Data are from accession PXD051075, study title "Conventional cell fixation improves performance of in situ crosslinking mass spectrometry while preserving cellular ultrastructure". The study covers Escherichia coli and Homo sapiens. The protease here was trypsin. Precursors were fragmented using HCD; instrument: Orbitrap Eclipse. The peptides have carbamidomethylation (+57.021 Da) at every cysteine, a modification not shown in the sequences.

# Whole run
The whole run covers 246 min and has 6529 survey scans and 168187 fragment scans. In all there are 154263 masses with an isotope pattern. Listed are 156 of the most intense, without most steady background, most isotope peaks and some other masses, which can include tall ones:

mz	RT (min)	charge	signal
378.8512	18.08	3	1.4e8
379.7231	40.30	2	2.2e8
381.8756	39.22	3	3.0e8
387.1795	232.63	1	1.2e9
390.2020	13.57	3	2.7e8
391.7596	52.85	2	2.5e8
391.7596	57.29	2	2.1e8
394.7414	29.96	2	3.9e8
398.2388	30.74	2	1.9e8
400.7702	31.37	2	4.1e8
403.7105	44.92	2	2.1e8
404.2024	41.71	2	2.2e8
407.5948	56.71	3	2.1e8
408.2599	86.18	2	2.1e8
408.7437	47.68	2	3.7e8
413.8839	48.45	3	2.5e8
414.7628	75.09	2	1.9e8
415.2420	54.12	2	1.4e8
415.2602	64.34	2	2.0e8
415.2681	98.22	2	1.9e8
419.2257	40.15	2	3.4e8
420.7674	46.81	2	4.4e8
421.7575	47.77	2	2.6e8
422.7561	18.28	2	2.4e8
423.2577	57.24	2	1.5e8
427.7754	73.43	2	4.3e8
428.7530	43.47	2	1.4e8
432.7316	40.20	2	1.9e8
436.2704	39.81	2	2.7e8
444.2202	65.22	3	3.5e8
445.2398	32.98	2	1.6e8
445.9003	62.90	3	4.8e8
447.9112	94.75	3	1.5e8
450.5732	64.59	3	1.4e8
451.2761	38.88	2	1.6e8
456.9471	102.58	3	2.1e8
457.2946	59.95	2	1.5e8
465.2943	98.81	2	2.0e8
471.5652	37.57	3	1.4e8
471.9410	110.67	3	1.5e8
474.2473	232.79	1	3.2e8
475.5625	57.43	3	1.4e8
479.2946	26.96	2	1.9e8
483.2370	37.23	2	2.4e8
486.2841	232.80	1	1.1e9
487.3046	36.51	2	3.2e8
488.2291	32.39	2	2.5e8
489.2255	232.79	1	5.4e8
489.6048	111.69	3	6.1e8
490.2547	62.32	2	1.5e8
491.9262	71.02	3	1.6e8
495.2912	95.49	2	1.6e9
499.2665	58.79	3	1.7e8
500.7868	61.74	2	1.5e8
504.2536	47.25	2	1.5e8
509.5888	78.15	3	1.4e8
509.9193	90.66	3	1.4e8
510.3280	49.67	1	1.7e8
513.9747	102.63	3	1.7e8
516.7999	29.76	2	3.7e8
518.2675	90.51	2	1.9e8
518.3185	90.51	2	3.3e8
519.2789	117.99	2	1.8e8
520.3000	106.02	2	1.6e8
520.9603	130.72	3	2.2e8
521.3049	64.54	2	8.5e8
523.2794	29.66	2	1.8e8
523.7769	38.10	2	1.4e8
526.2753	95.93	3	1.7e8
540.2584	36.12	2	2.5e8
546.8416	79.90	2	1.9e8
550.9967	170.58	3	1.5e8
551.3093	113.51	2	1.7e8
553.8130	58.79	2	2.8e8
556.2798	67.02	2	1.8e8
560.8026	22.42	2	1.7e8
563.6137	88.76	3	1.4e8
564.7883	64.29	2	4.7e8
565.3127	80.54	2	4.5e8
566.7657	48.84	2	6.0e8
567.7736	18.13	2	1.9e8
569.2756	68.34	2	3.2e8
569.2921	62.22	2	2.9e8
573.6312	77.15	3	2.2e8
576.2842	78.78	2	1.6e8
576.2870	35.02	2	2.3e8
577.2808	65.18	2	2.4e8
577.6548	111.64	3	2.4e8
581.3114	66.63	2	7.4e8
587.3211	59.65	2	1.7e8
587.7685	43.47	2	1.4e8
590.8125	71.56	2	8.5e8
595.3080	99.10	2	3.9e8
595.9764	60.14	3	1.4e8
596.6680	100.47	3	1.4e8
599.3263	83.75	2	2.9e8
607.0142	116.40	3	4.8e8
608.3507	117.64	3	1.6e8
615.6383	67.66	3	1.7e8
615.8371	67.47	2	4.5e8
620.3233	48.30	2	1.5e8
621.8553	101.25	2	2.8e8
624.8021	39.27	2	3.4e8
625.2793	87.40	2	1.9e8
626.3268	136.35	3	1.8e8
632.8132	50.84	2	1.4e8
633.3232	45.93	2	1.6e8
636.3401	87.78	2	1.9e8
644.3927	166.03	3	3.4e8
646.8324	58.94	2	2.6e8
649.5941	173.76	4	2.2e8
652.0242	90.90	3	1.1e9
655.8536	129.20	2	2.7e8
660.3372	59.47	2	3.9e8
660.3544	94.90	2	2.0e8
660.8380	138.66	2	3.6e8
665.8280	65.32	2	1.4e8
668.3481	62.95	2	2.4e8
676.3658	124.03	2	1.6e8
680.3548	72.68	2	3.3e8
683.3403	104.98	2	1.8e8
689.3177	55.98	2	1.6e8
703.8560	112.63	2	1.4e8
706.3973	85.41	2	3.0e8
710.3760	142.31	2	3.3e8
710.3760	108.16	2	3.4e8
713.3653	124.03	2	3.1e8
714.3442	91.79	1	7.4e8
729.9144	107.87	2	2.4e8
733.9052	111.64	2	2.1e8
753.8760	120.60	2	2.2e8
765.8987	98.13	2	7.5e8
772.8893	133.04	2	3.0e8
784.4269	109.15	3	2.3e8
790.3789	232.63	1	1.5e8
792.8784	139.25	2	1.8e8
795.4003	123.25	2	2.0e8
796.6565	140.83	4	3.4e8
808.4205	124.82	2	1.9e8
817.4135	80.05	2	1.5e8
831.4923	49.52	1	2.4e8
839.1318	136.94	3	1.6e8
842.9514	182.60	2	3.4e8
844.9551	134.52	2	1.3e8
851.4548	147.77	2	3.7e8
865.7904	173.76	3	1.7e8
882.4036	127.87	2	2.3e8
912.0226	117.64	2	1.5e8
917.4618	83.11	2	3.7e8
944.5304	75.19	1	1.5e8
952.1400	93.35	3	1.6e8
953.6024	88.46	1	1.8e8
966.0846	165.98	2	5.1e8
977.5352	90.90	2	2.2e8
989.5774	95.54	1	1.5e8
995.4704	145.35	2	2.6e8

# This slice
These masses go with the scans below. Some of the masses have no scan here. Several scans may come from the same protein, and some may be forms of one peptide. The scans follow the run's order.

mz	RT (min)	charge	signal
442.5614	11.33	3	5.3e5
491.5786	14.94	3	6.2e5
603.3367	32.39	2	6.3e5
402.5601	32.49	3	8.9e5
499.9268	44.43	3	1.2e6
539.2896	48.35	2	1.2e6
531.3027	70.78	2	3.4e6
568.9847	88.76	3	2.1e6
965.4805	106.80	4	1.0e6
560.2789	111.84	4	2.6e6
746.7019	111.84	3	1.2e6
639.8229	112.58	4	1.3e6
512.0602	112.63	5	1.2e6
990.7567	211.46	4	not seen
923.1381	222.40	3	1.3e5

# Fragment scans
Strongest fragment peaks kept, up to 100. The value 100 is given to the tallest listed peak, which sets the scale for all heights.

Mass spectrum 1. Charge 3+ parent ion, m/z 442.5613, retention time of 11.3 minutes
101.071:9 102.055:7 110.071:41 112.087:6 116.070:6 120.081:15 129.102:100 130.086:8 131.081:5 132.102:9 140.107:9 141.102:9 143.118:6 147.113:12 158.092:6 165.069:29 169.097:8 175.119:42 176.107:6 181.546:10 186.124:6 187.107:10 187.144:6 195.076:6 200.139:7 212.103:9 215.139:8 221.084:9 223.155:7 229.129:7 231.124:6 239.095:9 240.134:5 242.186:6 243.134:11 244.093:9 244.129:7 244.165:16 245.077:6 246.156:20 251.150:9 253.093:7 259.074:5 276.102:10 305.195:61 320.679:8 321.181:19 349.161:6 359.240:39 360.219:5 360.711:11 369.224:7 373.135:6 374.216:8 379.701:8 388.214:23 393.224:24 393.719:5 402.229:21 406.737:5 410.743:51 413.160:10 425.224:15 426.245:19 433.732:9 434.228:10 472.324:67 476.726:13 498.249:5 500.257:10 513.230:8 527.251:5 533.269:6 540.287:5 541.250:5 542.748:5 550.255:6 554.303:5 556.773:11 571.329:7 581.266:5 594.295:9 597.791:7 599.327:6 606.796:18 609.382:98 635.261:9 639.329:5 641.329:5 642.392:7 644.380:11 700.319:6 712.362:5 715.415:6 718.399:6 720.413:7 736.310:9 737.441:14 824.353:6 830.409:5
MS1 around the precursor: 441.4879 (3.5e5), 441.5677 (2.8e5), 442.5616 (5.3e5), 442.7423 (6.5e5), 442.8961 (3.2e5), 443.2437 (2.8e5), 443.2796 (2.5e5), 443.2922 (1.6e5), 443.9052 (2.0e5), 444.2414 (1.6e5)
Assignment: LKDQEAKHDEL
Confidence in the match: high, 90%
Protein: Peptidyl-prolyl cis-trans isomerase FKBP9 (FKBP9, O95302)
Peaks accounted for:
mz,ion
132.10,y1
513.23,y4
641.33,y5
712.36,y6
542.75,y9^2
606.80,y10^2
242.19,b2
533.27,b9^2
597.79,b10^2
243.13,y2-H2O
476.73,y8-NH3^2
101.07,imm Q
102.06,imm E
110.07,imm H
Likely also present: M[+15.9949]QHLIAR (2+), giving y1 175.12, y2 246.16, b2 276.10, y3 359.24, b3 413.16, y4 472.32, y5 609.38, b5 639.33, y6 737.44

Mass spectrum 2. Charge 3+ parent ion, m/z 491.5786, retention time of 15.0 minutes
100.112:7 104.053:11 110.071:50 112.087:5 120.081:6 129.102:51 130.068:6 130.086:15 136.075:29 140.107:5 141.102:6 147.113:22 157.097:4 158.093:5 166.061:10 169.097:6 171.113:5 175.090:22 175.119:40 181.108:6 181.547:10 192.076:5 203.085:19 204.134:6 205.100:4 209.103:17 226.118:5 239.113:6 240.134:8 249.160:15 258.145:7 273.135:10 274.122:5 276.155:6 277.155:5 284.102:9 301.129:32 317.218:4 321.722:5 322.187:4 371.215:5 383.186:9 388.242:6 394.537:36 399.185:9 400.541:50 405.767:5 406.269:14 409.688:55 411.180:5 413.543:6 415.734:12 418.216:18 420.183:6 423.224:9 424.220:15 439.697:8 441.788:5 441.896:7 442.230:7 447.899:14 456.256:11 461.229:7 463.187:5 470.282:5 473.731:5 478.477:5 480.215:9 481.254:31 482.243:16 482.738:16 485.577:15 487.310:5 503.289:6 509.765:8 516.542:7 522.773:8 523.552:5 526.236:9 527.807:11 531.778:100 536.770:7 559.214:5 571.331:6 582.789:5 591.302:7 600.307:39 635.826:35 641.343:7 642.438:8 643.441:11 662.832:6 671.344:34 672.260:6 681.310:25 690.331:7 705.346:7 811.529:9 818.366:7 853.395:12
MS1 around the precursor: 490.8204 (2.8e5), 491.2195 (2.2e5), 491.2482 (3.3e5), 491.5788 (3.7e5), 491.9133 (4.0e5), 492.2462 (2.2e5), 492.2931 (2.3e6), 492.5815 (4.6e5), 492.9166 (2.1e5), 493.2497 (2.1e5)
Assignment: MAAHTMGNATVGRR
Confidence in the match: very high, 99%
Protein: Lamina-associated polypeptide 2, isoform alpha (TMPO, P42166)
Peaks accounted for:
mz,ion
175.12,y1
388.24,y3
487.31,y4
415.73,y8^2
481.25,y9^2
531.78,y10^2
600.31,y11^2
400.54,y11^3
635.83,y12^2
424.22,y12^3
671.34,y13^2
447.90,y13^3
203.09,b2
274.12,b3
411.18,b4
158.09,y1-NH3
371.22,y3-NH3
470.28,y4-NH3
571.33,y5-NH3
522.77,y10-H2O^2
591.30,y11-H2O^2
662.83,y13-NH3^2
175.09,a2
383.19,a4
485.58,p-H2O^3
240.13,internal TVG-H2O
258.15,internal TVG
104.05,imm M
110.07,imm H
112.09,imm R-NH3

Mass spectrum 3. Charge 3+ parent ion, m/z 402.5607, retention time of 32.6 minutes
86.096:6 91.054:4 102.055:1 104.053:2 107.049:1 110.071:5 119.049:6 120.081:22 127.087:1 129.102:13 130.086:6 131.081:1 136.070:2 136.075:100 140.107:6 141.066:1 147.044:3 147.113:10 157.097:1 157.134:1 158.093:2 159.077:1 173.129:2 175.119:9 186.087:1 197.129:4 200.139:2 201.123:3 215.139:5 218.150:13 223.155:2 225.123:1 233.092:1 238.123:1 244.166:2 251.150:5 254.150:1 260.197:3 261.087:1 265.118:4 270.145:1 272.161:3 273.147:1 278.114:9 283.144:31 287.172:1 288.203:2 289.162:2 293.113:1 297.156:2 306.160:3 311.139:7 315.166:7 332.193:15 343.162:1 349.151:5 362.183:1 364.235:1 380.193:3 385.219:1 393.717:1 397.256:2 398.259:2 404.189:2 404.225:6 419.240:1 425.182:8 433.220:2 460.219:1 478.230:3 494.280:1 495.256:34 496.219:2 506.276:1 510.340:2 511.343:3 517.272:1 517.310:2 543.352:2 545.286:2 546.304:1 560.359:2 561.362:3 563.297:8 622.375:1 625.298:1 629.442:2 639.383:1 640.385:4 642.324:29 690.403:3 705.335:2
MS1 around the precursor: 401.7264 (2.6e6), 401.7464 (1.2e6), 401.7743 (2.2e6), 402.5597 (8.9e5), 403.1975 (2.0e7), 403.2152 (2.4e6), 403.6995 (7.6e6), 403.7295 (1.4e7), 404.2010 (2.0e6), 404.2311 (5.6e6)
Assignment: KMQSTLISAAR
Confidence in the match: high, 90%
Protein: DNA mismatch repair protein Msh2 (MSH2, P43246)
Peaks accounted for:
mz,ion
175.12,y1
404.23,y4
517.31,y5
238.12,b4^2
158.09,y1-NH3
186.09,b3-NH3^2
86.10,imm L/I
104.05,imm M

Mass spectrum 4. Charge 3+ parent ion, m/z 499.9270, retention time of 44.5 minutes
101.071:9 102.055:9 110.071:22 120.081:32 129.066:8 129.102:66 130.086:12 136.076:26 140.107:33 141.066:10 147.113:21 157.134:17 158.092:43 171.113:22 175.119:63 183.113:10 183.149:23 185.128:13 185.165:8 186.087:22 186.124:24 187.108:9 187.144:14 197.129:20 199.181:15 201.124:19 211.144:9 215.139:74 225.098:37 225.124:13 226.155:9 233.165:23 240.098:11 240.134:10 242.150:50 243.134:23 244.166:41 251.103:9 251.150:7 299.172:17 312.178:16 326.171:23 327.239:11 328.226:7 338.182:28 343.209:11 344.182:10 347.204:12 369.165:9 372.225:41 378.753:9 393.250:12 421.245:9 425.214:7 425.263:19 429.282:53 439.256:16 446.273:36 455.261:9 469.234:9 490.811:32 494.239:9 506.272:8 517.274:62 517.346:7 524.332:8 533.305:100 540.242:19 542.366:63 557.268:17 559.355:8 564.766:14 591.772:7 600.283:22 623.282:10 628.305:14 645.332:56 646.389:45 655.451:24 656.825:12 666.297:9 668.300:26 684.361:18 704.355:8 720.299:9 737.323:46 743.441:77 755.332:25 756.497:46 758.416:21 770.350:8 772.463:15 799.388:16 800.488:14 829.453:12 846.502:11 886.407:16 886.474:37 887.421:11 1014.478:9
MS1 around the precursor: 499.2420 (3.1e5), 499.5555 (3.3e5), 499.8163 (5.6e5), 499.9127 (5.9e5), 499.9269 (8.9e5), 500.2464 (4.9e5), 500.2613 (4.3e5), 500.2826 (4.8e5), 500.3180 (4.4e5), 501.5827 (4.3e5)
Assignment: SHISDQSPLSSK[+56.0262]R
Confidence in the match: high, 90%
Protein: Lamina-associated polypeptide 2, isoform alpha (TMPO, P42166)
Peaks accounted for:
mz,ion
175.12,y1
446.27,y3
533.31,y4
646.39,y5
743.44,y6
372.23,y6^2
225.10,b2
338.18,b3
425.21,b4
540.24,b5
668.30,b6
755.33,b7
158.09,y1-NH3
737.32,b7-H2O
369.17,b7-H2O^2
101.07,imm Q
110.07,imm H

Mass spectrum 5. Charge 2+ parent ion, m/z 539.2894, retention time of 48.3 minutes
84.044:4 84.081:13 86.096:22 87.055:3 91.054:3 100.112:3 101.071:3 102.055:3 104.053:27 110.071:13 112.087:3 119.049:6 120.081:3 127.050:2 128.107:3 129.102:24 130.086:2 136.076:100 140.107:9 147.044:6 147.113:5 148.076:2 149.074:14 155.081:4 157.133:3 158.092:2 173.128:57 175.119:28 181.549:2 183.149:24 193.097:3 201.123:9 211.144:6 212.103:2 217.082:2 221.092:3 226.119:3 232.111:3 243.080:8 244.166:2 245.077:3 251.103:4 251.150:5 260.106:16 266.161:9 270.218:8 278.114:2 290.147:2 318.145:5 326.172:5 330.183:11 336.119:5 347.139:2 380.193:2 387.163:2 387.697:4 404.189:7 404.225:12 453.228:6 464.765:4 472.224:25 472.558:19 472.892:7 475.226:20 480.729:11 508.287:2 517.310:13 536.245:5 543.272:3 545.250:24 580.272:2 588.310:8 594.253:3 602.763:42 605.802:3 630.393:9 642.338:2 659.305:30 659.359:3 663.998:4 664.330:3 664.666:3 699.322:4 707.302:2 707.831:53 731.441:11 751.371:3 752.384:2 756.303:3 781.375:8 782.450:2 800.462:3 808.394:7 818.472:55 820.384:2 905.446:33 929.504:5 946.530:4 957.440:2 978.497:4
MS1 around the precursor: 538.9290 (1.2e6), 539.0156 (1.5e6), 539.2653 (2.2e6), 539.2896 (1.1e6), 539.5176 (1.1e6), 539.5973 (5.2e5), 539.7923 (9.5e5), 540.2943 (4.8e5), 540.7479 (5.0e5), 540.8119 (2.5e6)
Relative to scan 3, the neutral mass is about 128.10 Da lighter. The peaks in common include scan 3's y1, y4 and y5.
Assignment: MQSTLISAAR
Confidence in the match: very high, 99%
Protein: DNA mismatch repair protein Msh2 (MSH2, P43246)
Peaks accounted for:
mz,ion
175.12,y1
404.23,y4
517.31,y5
630.39,y6
731.44,y7
818.47,y8
946.53,y9
260.11,b2
347.14,b3
158.09,y1-NH3
800.46,y8-H2O
929.50,y9-NH3
464.77,y9-H2O^2
243.08,b2-NH3
232.11,a2
84.04,imm Q-NH3
86.10,imm L/I
101.07,imm Q
104.05,imm M
112.09,imm R-NH3
Likely also present: YGDYNKEIHKPGYLANDR (4+), giving b2 221.09, y2 290.15, b3 336.12, y3 404.19, y4 475.23, y5 588.31, y6 751.37, y7 808.39, y8 905.45

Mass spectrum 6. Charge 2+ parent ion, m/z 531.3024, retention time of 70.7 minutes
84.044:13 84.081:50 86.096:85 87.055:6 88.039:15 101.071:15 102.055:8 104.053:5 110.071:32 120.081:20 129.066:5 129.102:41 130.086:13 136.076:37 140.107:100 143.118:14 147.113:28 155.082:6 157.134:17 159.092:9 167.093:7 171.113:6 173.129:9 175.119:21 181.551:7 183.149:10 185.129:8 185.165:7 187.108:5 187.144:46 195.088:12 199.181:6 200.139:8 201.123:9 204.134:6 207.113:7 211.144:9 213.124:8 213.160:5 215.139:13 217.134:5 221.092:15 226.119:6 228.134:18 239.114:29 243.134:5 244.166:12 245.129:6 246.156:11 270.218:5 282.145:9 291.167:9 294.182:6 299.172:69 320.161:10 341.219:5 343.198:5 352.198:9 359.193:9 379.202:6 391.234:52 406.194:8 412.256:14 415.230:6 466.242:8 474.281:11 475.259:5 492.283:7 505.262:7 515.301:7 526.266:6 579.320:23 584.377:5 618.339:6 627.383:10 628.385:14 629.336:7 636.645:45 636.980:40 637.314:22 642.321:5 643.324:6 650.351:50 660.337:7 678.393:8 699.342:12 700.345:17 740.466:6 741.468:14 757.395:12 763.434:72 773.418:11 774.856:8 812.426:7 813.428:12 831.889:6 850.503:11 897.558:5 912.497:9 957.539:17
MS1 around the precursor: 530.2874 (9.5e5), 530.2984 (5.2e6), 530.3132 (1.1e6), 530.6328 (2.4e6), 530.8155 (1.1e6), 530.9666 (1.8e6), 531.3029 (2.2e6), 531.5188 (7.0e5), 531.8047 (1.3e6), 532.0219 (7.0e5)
Assignment: NK[+56.0262]LASTPFK
Confidence in the match: high, 90%
Protein: Lamina-associated polypeptide 2, isoform alpha (TMPO, P42166)
Peaks accounted for:
mz,ion
147.11,y1
294.18,y2
391.23,y3
492.28,y4
579.32,y5
650.35,y6
763.43,y7
474.28,y8^2
299.17,b2
412.26,b3
129.10,y1-H2O
130.09,y1-NH3
475.26,y4-NH3
282.15,b2-NH3
87.06,a1
84.08,imm K-NH3
86.10,imm L/I
120.08,imm F

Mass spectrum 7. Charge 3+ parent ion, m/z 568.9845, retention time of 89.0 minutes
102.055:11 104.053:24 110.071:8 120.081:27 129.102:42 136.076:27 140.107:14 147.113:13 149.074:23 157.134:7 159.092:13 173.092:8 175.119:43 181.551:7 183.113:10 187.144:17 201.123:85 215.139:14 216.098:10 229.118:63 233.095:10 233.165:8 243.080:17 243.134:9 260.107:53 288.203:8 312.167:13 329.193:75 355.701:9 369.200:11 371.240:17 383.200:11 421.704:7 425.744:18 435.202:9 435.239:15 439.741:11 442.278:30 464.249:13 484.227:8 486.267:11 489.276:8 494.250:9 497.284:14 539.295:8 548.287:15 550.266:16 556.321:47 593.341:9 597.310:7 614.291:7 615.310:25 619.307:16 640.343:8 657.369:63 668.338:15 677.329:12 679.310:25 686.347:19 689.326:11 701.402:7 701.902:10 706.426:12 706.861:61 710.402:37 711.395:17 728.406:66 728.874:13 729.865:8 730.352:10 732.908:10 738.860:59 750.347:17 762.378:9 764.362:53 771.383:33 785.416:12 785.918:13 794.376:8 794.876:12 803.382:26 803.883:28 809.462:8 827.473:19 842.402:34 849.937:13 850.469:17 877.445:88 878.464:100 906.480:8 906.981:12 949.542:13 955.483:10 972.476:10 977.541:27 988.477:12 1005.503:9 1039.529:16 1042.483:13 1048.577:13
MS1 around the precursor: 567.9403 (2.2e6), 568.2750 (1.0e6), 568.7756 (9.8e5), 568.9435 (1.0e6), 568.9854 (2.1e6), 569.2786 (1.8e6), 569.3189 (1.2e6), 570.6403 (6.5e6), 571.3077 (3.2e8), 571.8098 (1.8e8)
Assignment: GDLPREPLVATNLPGR
Confidence in the match: very high, 99%
Protein: Lamina-associated polypeptide 2, isoform alpha (TMPO, P42166)
Peaks accounted for:
mz,ion
175.12,y1
329.19,y3
442.28,y4
556.32,y5
657.37,y6
728.41,y7
827.47,y8
710.40,y13^2
539.30,b5
668.34,b6
439.74,b8^2
977.54,b9
489.28,b9^2
1048.58,b10
312.17,y3-NH3
640.34,y6-NH3
355.70,y7-H2O^2
809.46,y8-H2O
701.40,y13-H2O^2
949.54,a9
593.34,internal PREPL
102.06,imm E
701.90,y13-H2O^2 13C

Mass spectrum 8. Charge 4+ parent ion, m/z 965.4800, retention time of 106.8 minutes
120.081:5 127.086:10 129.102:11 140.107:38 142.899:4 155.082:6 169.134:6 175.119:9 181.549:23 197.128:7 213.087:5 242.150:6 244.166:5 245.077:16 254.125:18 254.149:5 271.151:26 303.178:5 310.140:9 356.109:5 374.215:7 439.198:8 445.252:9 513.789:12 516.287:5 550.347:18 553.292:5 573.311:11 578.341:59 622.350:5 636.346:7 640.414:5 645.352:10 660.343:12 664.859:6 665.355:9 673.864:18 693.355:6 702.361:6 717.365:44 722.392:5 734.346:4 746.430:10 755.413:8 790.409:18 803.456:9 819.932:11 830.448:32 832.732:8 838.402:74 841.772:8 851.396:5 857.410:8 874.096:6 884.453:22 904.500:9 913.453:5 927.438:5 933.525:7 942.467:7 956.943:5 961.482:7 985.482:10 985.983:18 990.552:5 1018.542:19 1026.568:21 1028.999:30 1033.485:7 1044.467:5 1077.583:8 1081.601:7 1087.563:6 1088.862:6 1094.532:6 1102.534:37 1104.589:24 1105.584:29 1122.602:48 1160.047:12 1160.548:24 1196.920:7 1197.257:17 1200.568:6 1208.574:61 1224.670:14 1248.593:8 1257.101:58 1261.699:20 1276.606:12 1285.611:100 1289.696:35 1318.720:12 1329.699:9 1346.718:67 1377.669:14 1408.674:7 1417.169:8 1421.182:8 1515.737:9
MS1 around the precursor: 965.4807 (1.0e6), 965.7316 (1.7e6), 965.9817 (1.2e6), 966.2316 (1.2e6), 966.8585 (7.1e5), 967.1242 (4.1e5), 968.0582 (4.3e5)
Assignment: NRPPLPAGTNSK[+56.0262]GPPDFSSDEEREPTPVLGSGAAAAGR
Confidence in the match: high, 90%
Protein: Lamina-associated polypeptide 2, isoform alpha (TMPO, P42166)
Peaks accounted for:
mz,ion
175.12,y1
303.18,y3
374.22,y4
445.25,y5
516.29,y6
573.31,y7
660.34,y8
717.37,y9
830.45,y10
1026.57,y12
513.79,y12^2
1224.67,y14
755.41,y16^2
819.93,y17^2
884.45,y18^2
985.48,y20^2
1029.00,y21^2
1102.53,y22^2
1160.05,y23^2
1208.57,y24^2
1257.10,y25^2
838.40,y25^3
1285.61,y26^2
857.41,y26^3
1377.67,y27^2
1421.18,y28^2
1094.53,y33^3
1196.92,y36^3
271.15,b2
578.34,b5
746.43,b7
803.46,b8
904.50,b9
1018.54,b10
1105.58,b11
553.29,b11^2
1289.70,b12
645.35,b12^2
1346.72,b13
673.86,b13^2
722.39,b14^2
1417.17,b26^2
1248.59,y25-NH3^2
1276.61,y26-H2O^2
254.13,b2-NH3
1087.56,b11-H2O
636.35,b12-H2O^2
1329.70,b13-NH3
664.86,b13-H2O^2
665.36,b13-NH3^2
550.35,a5
990.55,a10
1077.58,a11
1261.70,a12
1318.72,a13
127.09,internal GP-CO
155.08,internal GP
169.13,internal PV-CO
197.13,internal PV
213.09,internal PD
242.15,internal K[+56.0262]G
245.08,internal DE
310.14,internal PPD
120.08,imm F
985.98,y20^2 13C
1160.55,y23^2 13C
1197.26,y36^3 13C

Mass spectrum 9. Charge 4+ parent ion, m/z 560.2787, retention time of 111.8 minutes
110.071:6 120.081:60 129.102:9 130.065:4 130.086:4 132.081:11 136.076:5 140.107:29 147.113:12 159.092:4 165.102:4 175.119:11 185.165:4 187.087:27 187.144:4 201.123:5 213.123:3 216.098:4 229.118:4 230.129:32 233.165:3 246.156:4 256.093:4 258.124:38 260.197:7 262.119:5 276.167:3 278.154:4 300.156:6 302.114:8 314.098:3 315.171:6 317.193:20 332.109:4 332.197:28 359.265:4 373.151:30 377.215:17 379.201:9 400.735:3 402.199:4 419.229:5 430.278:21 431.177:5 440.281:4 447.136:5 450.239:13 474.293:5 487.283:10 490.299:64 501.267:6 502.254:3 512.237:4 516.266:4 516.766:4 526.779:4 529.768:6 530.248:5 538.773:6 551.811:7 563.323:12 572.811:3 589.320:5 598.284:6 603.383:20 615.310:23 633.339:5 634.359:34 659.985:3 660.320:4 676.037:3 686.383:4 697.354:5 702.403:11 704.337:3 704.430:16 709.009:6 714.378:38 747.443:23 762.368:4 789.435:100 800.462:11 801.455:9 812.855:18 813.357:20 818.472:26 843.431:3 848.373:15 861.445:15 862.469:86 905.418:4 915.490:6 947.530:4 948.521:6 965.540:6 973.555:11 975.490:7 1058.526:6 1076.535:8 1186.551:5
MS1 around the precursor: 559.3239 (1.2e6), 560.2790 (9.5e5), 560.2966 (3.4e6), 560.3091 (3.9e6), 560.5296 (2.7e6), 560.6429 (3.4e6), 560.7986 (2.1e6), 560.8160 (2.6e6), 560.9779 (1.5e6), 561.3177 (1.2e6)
Assignment: LFDRGDFYTAHGEDALLAAR
Confidence in the match: very high, 99%
Protein: DNA mismatch repair protein Msh2 (MSH2, P43246)
Peaks accounted for:
mz,ion
175.12,y1
246.16,y2
317.19,y3
430.28,y4
915.49,y9
526.78,y10^2
659.99,y18^3
709.01,y19^3
704.34,b6
1186.55,b10
812.86,b14^2
848.37,b15^2
233.17,a2
110.07,imm H
120.08,imm F
136.08,imm Y
660.32,y18^3 13C
813.36,b14^2 13C
Likely also present: KGTDVNVFNTILTTR (3+), giving y2 276.17, y3 377.22, b4 402.20, y4 490.30, b5 501.27, y5 603.38, b6 615.31, y6 704.43, b7 714.38, y7 818.47, b8 861.45, y8 965.54, b9 975.49, b10 1076.54

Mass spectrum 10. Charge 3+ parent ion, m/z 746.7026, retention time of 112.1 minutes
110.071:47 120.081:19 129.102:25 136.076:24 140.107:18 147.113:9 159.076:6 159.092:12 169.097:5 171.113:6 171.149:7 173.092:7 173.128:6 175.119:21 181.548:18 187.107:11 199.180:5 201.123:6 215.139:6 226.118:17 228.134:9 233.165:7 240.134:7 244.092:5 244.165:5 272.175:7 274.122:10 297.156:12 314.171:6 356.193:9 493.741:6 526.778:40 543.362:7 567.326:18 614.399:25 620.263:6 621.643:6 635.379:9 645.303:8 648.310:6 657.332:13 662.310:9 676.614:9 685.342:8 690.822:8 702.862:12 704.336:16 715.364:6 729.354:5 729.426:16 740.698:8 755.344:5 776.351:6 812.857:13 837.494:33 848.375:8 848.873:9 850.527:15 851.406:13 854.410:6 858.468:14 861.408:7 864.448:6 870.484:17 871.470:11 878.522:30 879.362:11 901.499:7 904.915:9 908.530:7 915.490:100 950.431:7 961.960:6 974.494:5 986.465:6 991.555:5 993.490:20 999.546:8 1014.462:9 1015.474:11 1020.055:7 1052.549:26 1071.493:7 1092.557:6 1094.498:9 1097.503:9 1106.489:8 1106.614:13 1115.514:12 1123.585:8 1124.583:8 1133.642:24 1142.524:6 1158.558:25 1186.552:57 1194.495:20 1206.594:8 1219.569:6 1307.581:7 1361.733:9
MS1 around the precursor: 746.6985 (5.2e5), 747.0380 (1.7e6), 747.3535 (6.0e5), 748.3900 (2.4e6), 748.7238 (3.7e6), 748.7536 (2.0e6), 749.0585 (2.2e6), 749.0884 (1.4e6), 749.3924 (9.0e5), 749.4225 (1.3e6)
The same neutral mass as scan 9, in a different charge state and at about the same time. Recurring here: scan 9's b6, b10, b14^2, b15^2, y1, y9 and y10^2.
Assignment: LFDRGDFYTAHGEDALLAAR
Confidence in the match: very high, 99%
Protein: DNA mismatch repair protein Msh2 (MSH2, P43246)
Peaks accounted for:
mz,ion
175.12,y1
543.36,y5
614.40,y6
729.43,y7
858.47,y8
915.49,y9
1052.55,y10
526.78,y10^2
1123.59,y11
621.64,y17^3
704.34,b6
851.41,b7
1014.46,b8
1115.51,b9
1186.55,b10
662.31,b11^2
690.82,b12^2
755.34,b13^2
812.86,b14^2
848.38,b15^2
904.92,b16^2
685.34,y13-H2O^2
1097.50,b9-H2O
233.17,a2
1158.56,a10
740.70,p-H2O^3
173.09,internal TA
110.07,imm H
120.08,imm F
136.08,imm Y
848.87,b15^2 13C
1015.47,b8 13C
1124.58,y11 13C

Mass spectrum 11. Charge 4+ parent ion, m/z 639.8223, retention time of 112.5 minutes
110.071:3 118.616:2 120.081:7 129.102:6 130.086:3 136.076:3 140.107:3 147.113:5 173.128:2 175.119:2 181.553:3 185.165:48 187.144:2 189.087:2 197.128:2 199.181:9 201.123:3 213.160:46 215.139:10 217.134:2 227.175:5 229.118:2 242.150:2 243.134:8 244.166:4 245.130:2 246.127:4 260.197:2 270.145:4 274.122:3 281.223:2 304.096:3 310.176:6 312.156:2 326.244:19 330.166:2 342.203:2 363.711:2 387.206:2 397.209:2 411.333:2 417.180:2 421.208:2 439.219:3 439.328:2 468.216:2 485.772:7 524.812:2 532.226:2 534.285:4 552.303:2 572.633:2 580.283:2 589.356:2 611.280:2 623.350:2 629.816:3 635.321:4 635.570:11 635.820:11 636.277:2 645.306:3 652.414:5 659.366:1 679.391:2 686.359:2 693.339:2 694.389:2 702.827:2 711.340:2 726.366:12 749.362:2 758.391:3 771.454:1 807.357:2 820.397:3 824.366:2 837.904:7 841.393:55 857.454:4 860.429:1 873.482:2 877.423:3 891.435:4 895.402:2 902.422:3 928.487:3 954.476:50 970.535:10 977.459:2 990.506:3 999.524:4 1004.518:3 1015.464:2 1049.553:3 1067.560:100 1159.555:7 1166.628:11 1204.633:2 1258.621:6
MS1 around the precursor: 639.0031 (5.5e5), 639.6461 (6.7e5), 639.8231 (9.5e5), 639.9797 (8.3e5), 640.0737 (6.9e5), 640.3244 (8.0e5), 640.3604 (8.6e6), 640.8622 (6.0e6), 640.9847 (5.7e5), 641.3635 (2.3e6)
Assignment: QSQHDKIDASELSFPFHESILK
Confidence in the match: high, 90%
Protein: Lamina-associated polypeptide 2, isoform alpha (TMPO, P42166)
Peaks accounted for:
mz,ion
147.11,y1
260.20,y2
187.14,y3^2
589.36,y5
363.71,y6^2
873.48,y7
970.54,y8
485.77,y8^2
1204.63,y10
659.37,y11^2
860.43,y15^2
129.10,y1-H2O
130.09,y1-NH3
758.39,y13-H2O^2
820.40,b7-NH3
468.22,b8-NH3^2
611.28,b11-H2O^2
711.34,b13-H2O^2
635.32,p-H2O^4
635.57,p-NH3^4
110.07,imm H
120.08,imm F
635.82,p-NH3^4 13C
Likely also present: IVLLDSSLEYK (2+), giving b2 213.16, y2 310.18, b3 326.24, y3 439.22, b4 439.33, y4 552.30, y6 726.37, y7 841.39, y8 954.48, y9 1067.56, y10 1166.63

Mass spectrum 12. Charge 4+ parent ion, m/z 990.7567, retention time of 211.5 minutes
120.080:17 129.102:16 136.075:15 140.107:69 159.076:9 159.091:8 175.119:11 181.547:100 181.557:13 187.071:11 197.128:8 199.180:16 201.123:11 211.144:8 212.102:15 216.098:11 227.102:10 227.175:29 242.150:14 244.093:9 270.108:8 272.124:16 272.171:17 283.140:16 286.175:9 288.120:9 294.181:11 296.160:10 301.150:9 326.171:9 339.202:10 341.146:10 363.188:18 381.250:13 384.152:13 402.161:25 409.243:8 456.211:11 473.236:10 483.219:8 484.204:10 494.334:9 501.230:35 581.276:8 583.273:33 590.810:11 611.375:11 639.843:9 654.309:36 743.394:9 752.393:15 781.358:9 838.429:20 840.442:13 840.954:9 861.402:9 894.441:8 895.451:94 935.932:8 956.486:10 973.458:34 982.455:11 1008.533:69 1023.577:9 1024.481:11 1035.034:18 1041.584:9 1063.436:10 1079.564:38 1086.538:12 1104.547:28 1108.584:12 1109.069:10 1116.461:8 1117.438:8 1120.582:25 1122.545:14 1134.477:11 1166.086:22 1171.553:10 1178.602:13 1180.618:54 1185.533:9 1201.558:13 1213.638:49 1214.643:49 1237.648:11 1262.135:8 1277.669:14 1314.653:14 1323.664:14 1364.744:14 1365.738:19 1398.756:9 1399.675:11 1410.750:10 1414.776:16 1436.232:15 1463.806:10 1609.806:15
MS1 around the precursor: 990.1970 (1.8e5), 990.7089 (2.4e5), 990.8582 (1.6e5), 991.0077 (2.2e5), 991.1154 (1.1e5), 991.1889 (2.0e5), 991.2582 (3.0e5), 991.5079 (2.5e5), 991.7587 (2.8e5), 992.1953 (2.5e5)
Assignment: GPVGNEPLVTDVVLQSFPPLPSCEILDIN[+0.9840]DEQTLPR
Confidence in the match: high, 85%
Protein: Kinesin-like protein KIF23 (KIF23, Q02241)
Peaks accounted for:
mz,ion
175.12,y1
272.17,y2
743.39,y6
973.46,y8
1086.54,y9
1201.56,y10
1314.65,y11
1104.55,y19^2
1178.60,b12
1277.67,b13
120.08,imm F

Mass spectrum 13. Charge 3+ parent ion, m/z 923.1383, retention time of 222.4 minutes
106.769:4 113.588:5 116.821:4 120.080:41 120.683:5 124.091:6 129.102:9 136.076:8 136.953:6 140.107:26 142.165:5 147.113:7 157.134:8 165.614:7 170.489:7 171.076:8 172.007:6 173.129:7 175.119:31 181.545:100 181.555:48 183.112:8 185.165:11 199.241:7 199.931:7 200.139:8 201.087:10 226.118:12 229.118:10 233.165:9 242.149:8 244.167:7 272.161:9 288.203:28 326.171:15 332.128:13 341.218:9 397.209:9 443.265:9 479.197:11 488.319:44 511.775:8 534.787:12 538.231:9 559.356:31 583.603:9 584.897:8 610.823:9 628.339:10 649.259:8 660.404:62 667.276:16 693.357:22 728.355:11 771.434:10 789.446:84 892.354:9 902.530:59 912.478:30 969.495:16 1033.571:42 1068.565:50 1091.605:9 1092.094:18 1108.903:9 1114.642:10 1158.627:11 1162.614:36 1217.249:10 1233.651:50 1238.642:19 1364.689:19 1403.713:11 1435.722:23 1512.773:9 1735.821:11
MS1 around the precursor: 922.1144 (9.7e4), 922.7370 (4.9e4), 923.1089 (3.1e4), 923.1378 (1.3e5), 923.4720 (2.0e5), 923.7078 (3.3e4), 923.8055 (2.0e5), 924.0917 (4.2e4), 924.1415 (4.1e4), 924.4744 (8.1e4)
Assignment: VGAGDSQLK[+56.0262]GVSTFMAEMLETASILR
Confidence in the match: high, 90%
Protein: DNA mismatch repair protein Msh2 (MSH2, P43246)
Peaks accounted for:
mz,ion
175.12,y1
288.20,y2
488.32,y4
559.36,y5
660.40,y6
789.45,y7
902.53,y8
1033.57,y9
1162.61,y10
1233.65,y11
1364.69,y12
728.36,b8
912.48,b9
969.50,b10
1068.57,b11
534.79,b11^2
1403.71,b14
771.43,y7-H2O
1238.64,b13-H2O
693.36,b14-H2O^2
129.10,a2
200.14,a3
201.09,internal AE
242.15,internal QL
272.16,internal ASI
332.13,internal MAE
341.22,internal K[+56.0262]GV
479.20,internal FMAE
120.08,imm F

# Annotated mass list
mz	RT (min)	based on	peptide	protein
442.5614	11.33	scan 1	LKDQEAKHDEL	FKBP9
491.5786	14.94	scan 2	MAAHTMGNATVGRR	TMPO
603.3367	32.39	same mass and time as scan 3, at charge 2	KMQSTLISAAR	MSH2
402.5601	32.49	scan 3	KMQSTLISAAR	MSH2
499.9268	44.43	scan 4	SHISDQSPLSSK[+56.0262]R	TMPO
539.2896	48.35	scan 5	MQSTLISAAR	MSH2
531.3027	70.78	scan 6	NK[+56.0262]LASTPFK	TMPO
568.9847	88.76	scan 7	GDLPREPLVATNLPGR	TMPO
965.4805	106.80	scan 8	NRPPLPAGTNSK[+56.0262]GPPDFSSDEEREPTPVLGSGAAAAGR	TMPO
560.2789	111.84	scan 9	LFDRGDFYTAHGEDALLAAR	MSH2
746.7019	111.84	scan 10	LFDRGDFYTAHGEDALLAAR	MSH2
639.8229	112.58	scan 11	QSQHDKIDASELSFPFHESILK	TMPO
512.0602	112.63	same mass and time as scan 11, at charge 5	QSQHDKIDASELSFPFHESILK	TMPO
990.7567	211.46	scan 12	GPVGNEPLVTDVVLQSFPPLPSCEILDIN[+0.9840]DEQTLPR	KIF23
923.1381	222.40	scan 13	VGAGDSQLK[+56.0262]GVSTFMAEMLETASILR	MSH2

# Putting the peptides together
- Scans 2, 4, 6, 7, 8 and 11: 6 peptides of Lamina-associated polypeptide 2, isoform alpha (TMPO, P42166). These scans cover residues 49-86, 249-264, 345-357, 479-500, 638-651 and 666-674 of its 694 residues.
- Scans 3, 5, 9, 10 and 13: 4 peptides of DNA mismatch repair protein Msh2 (MSH2, P43246). These scans cover residues 36-55, 491-501 and 712-737 of its 934 residues.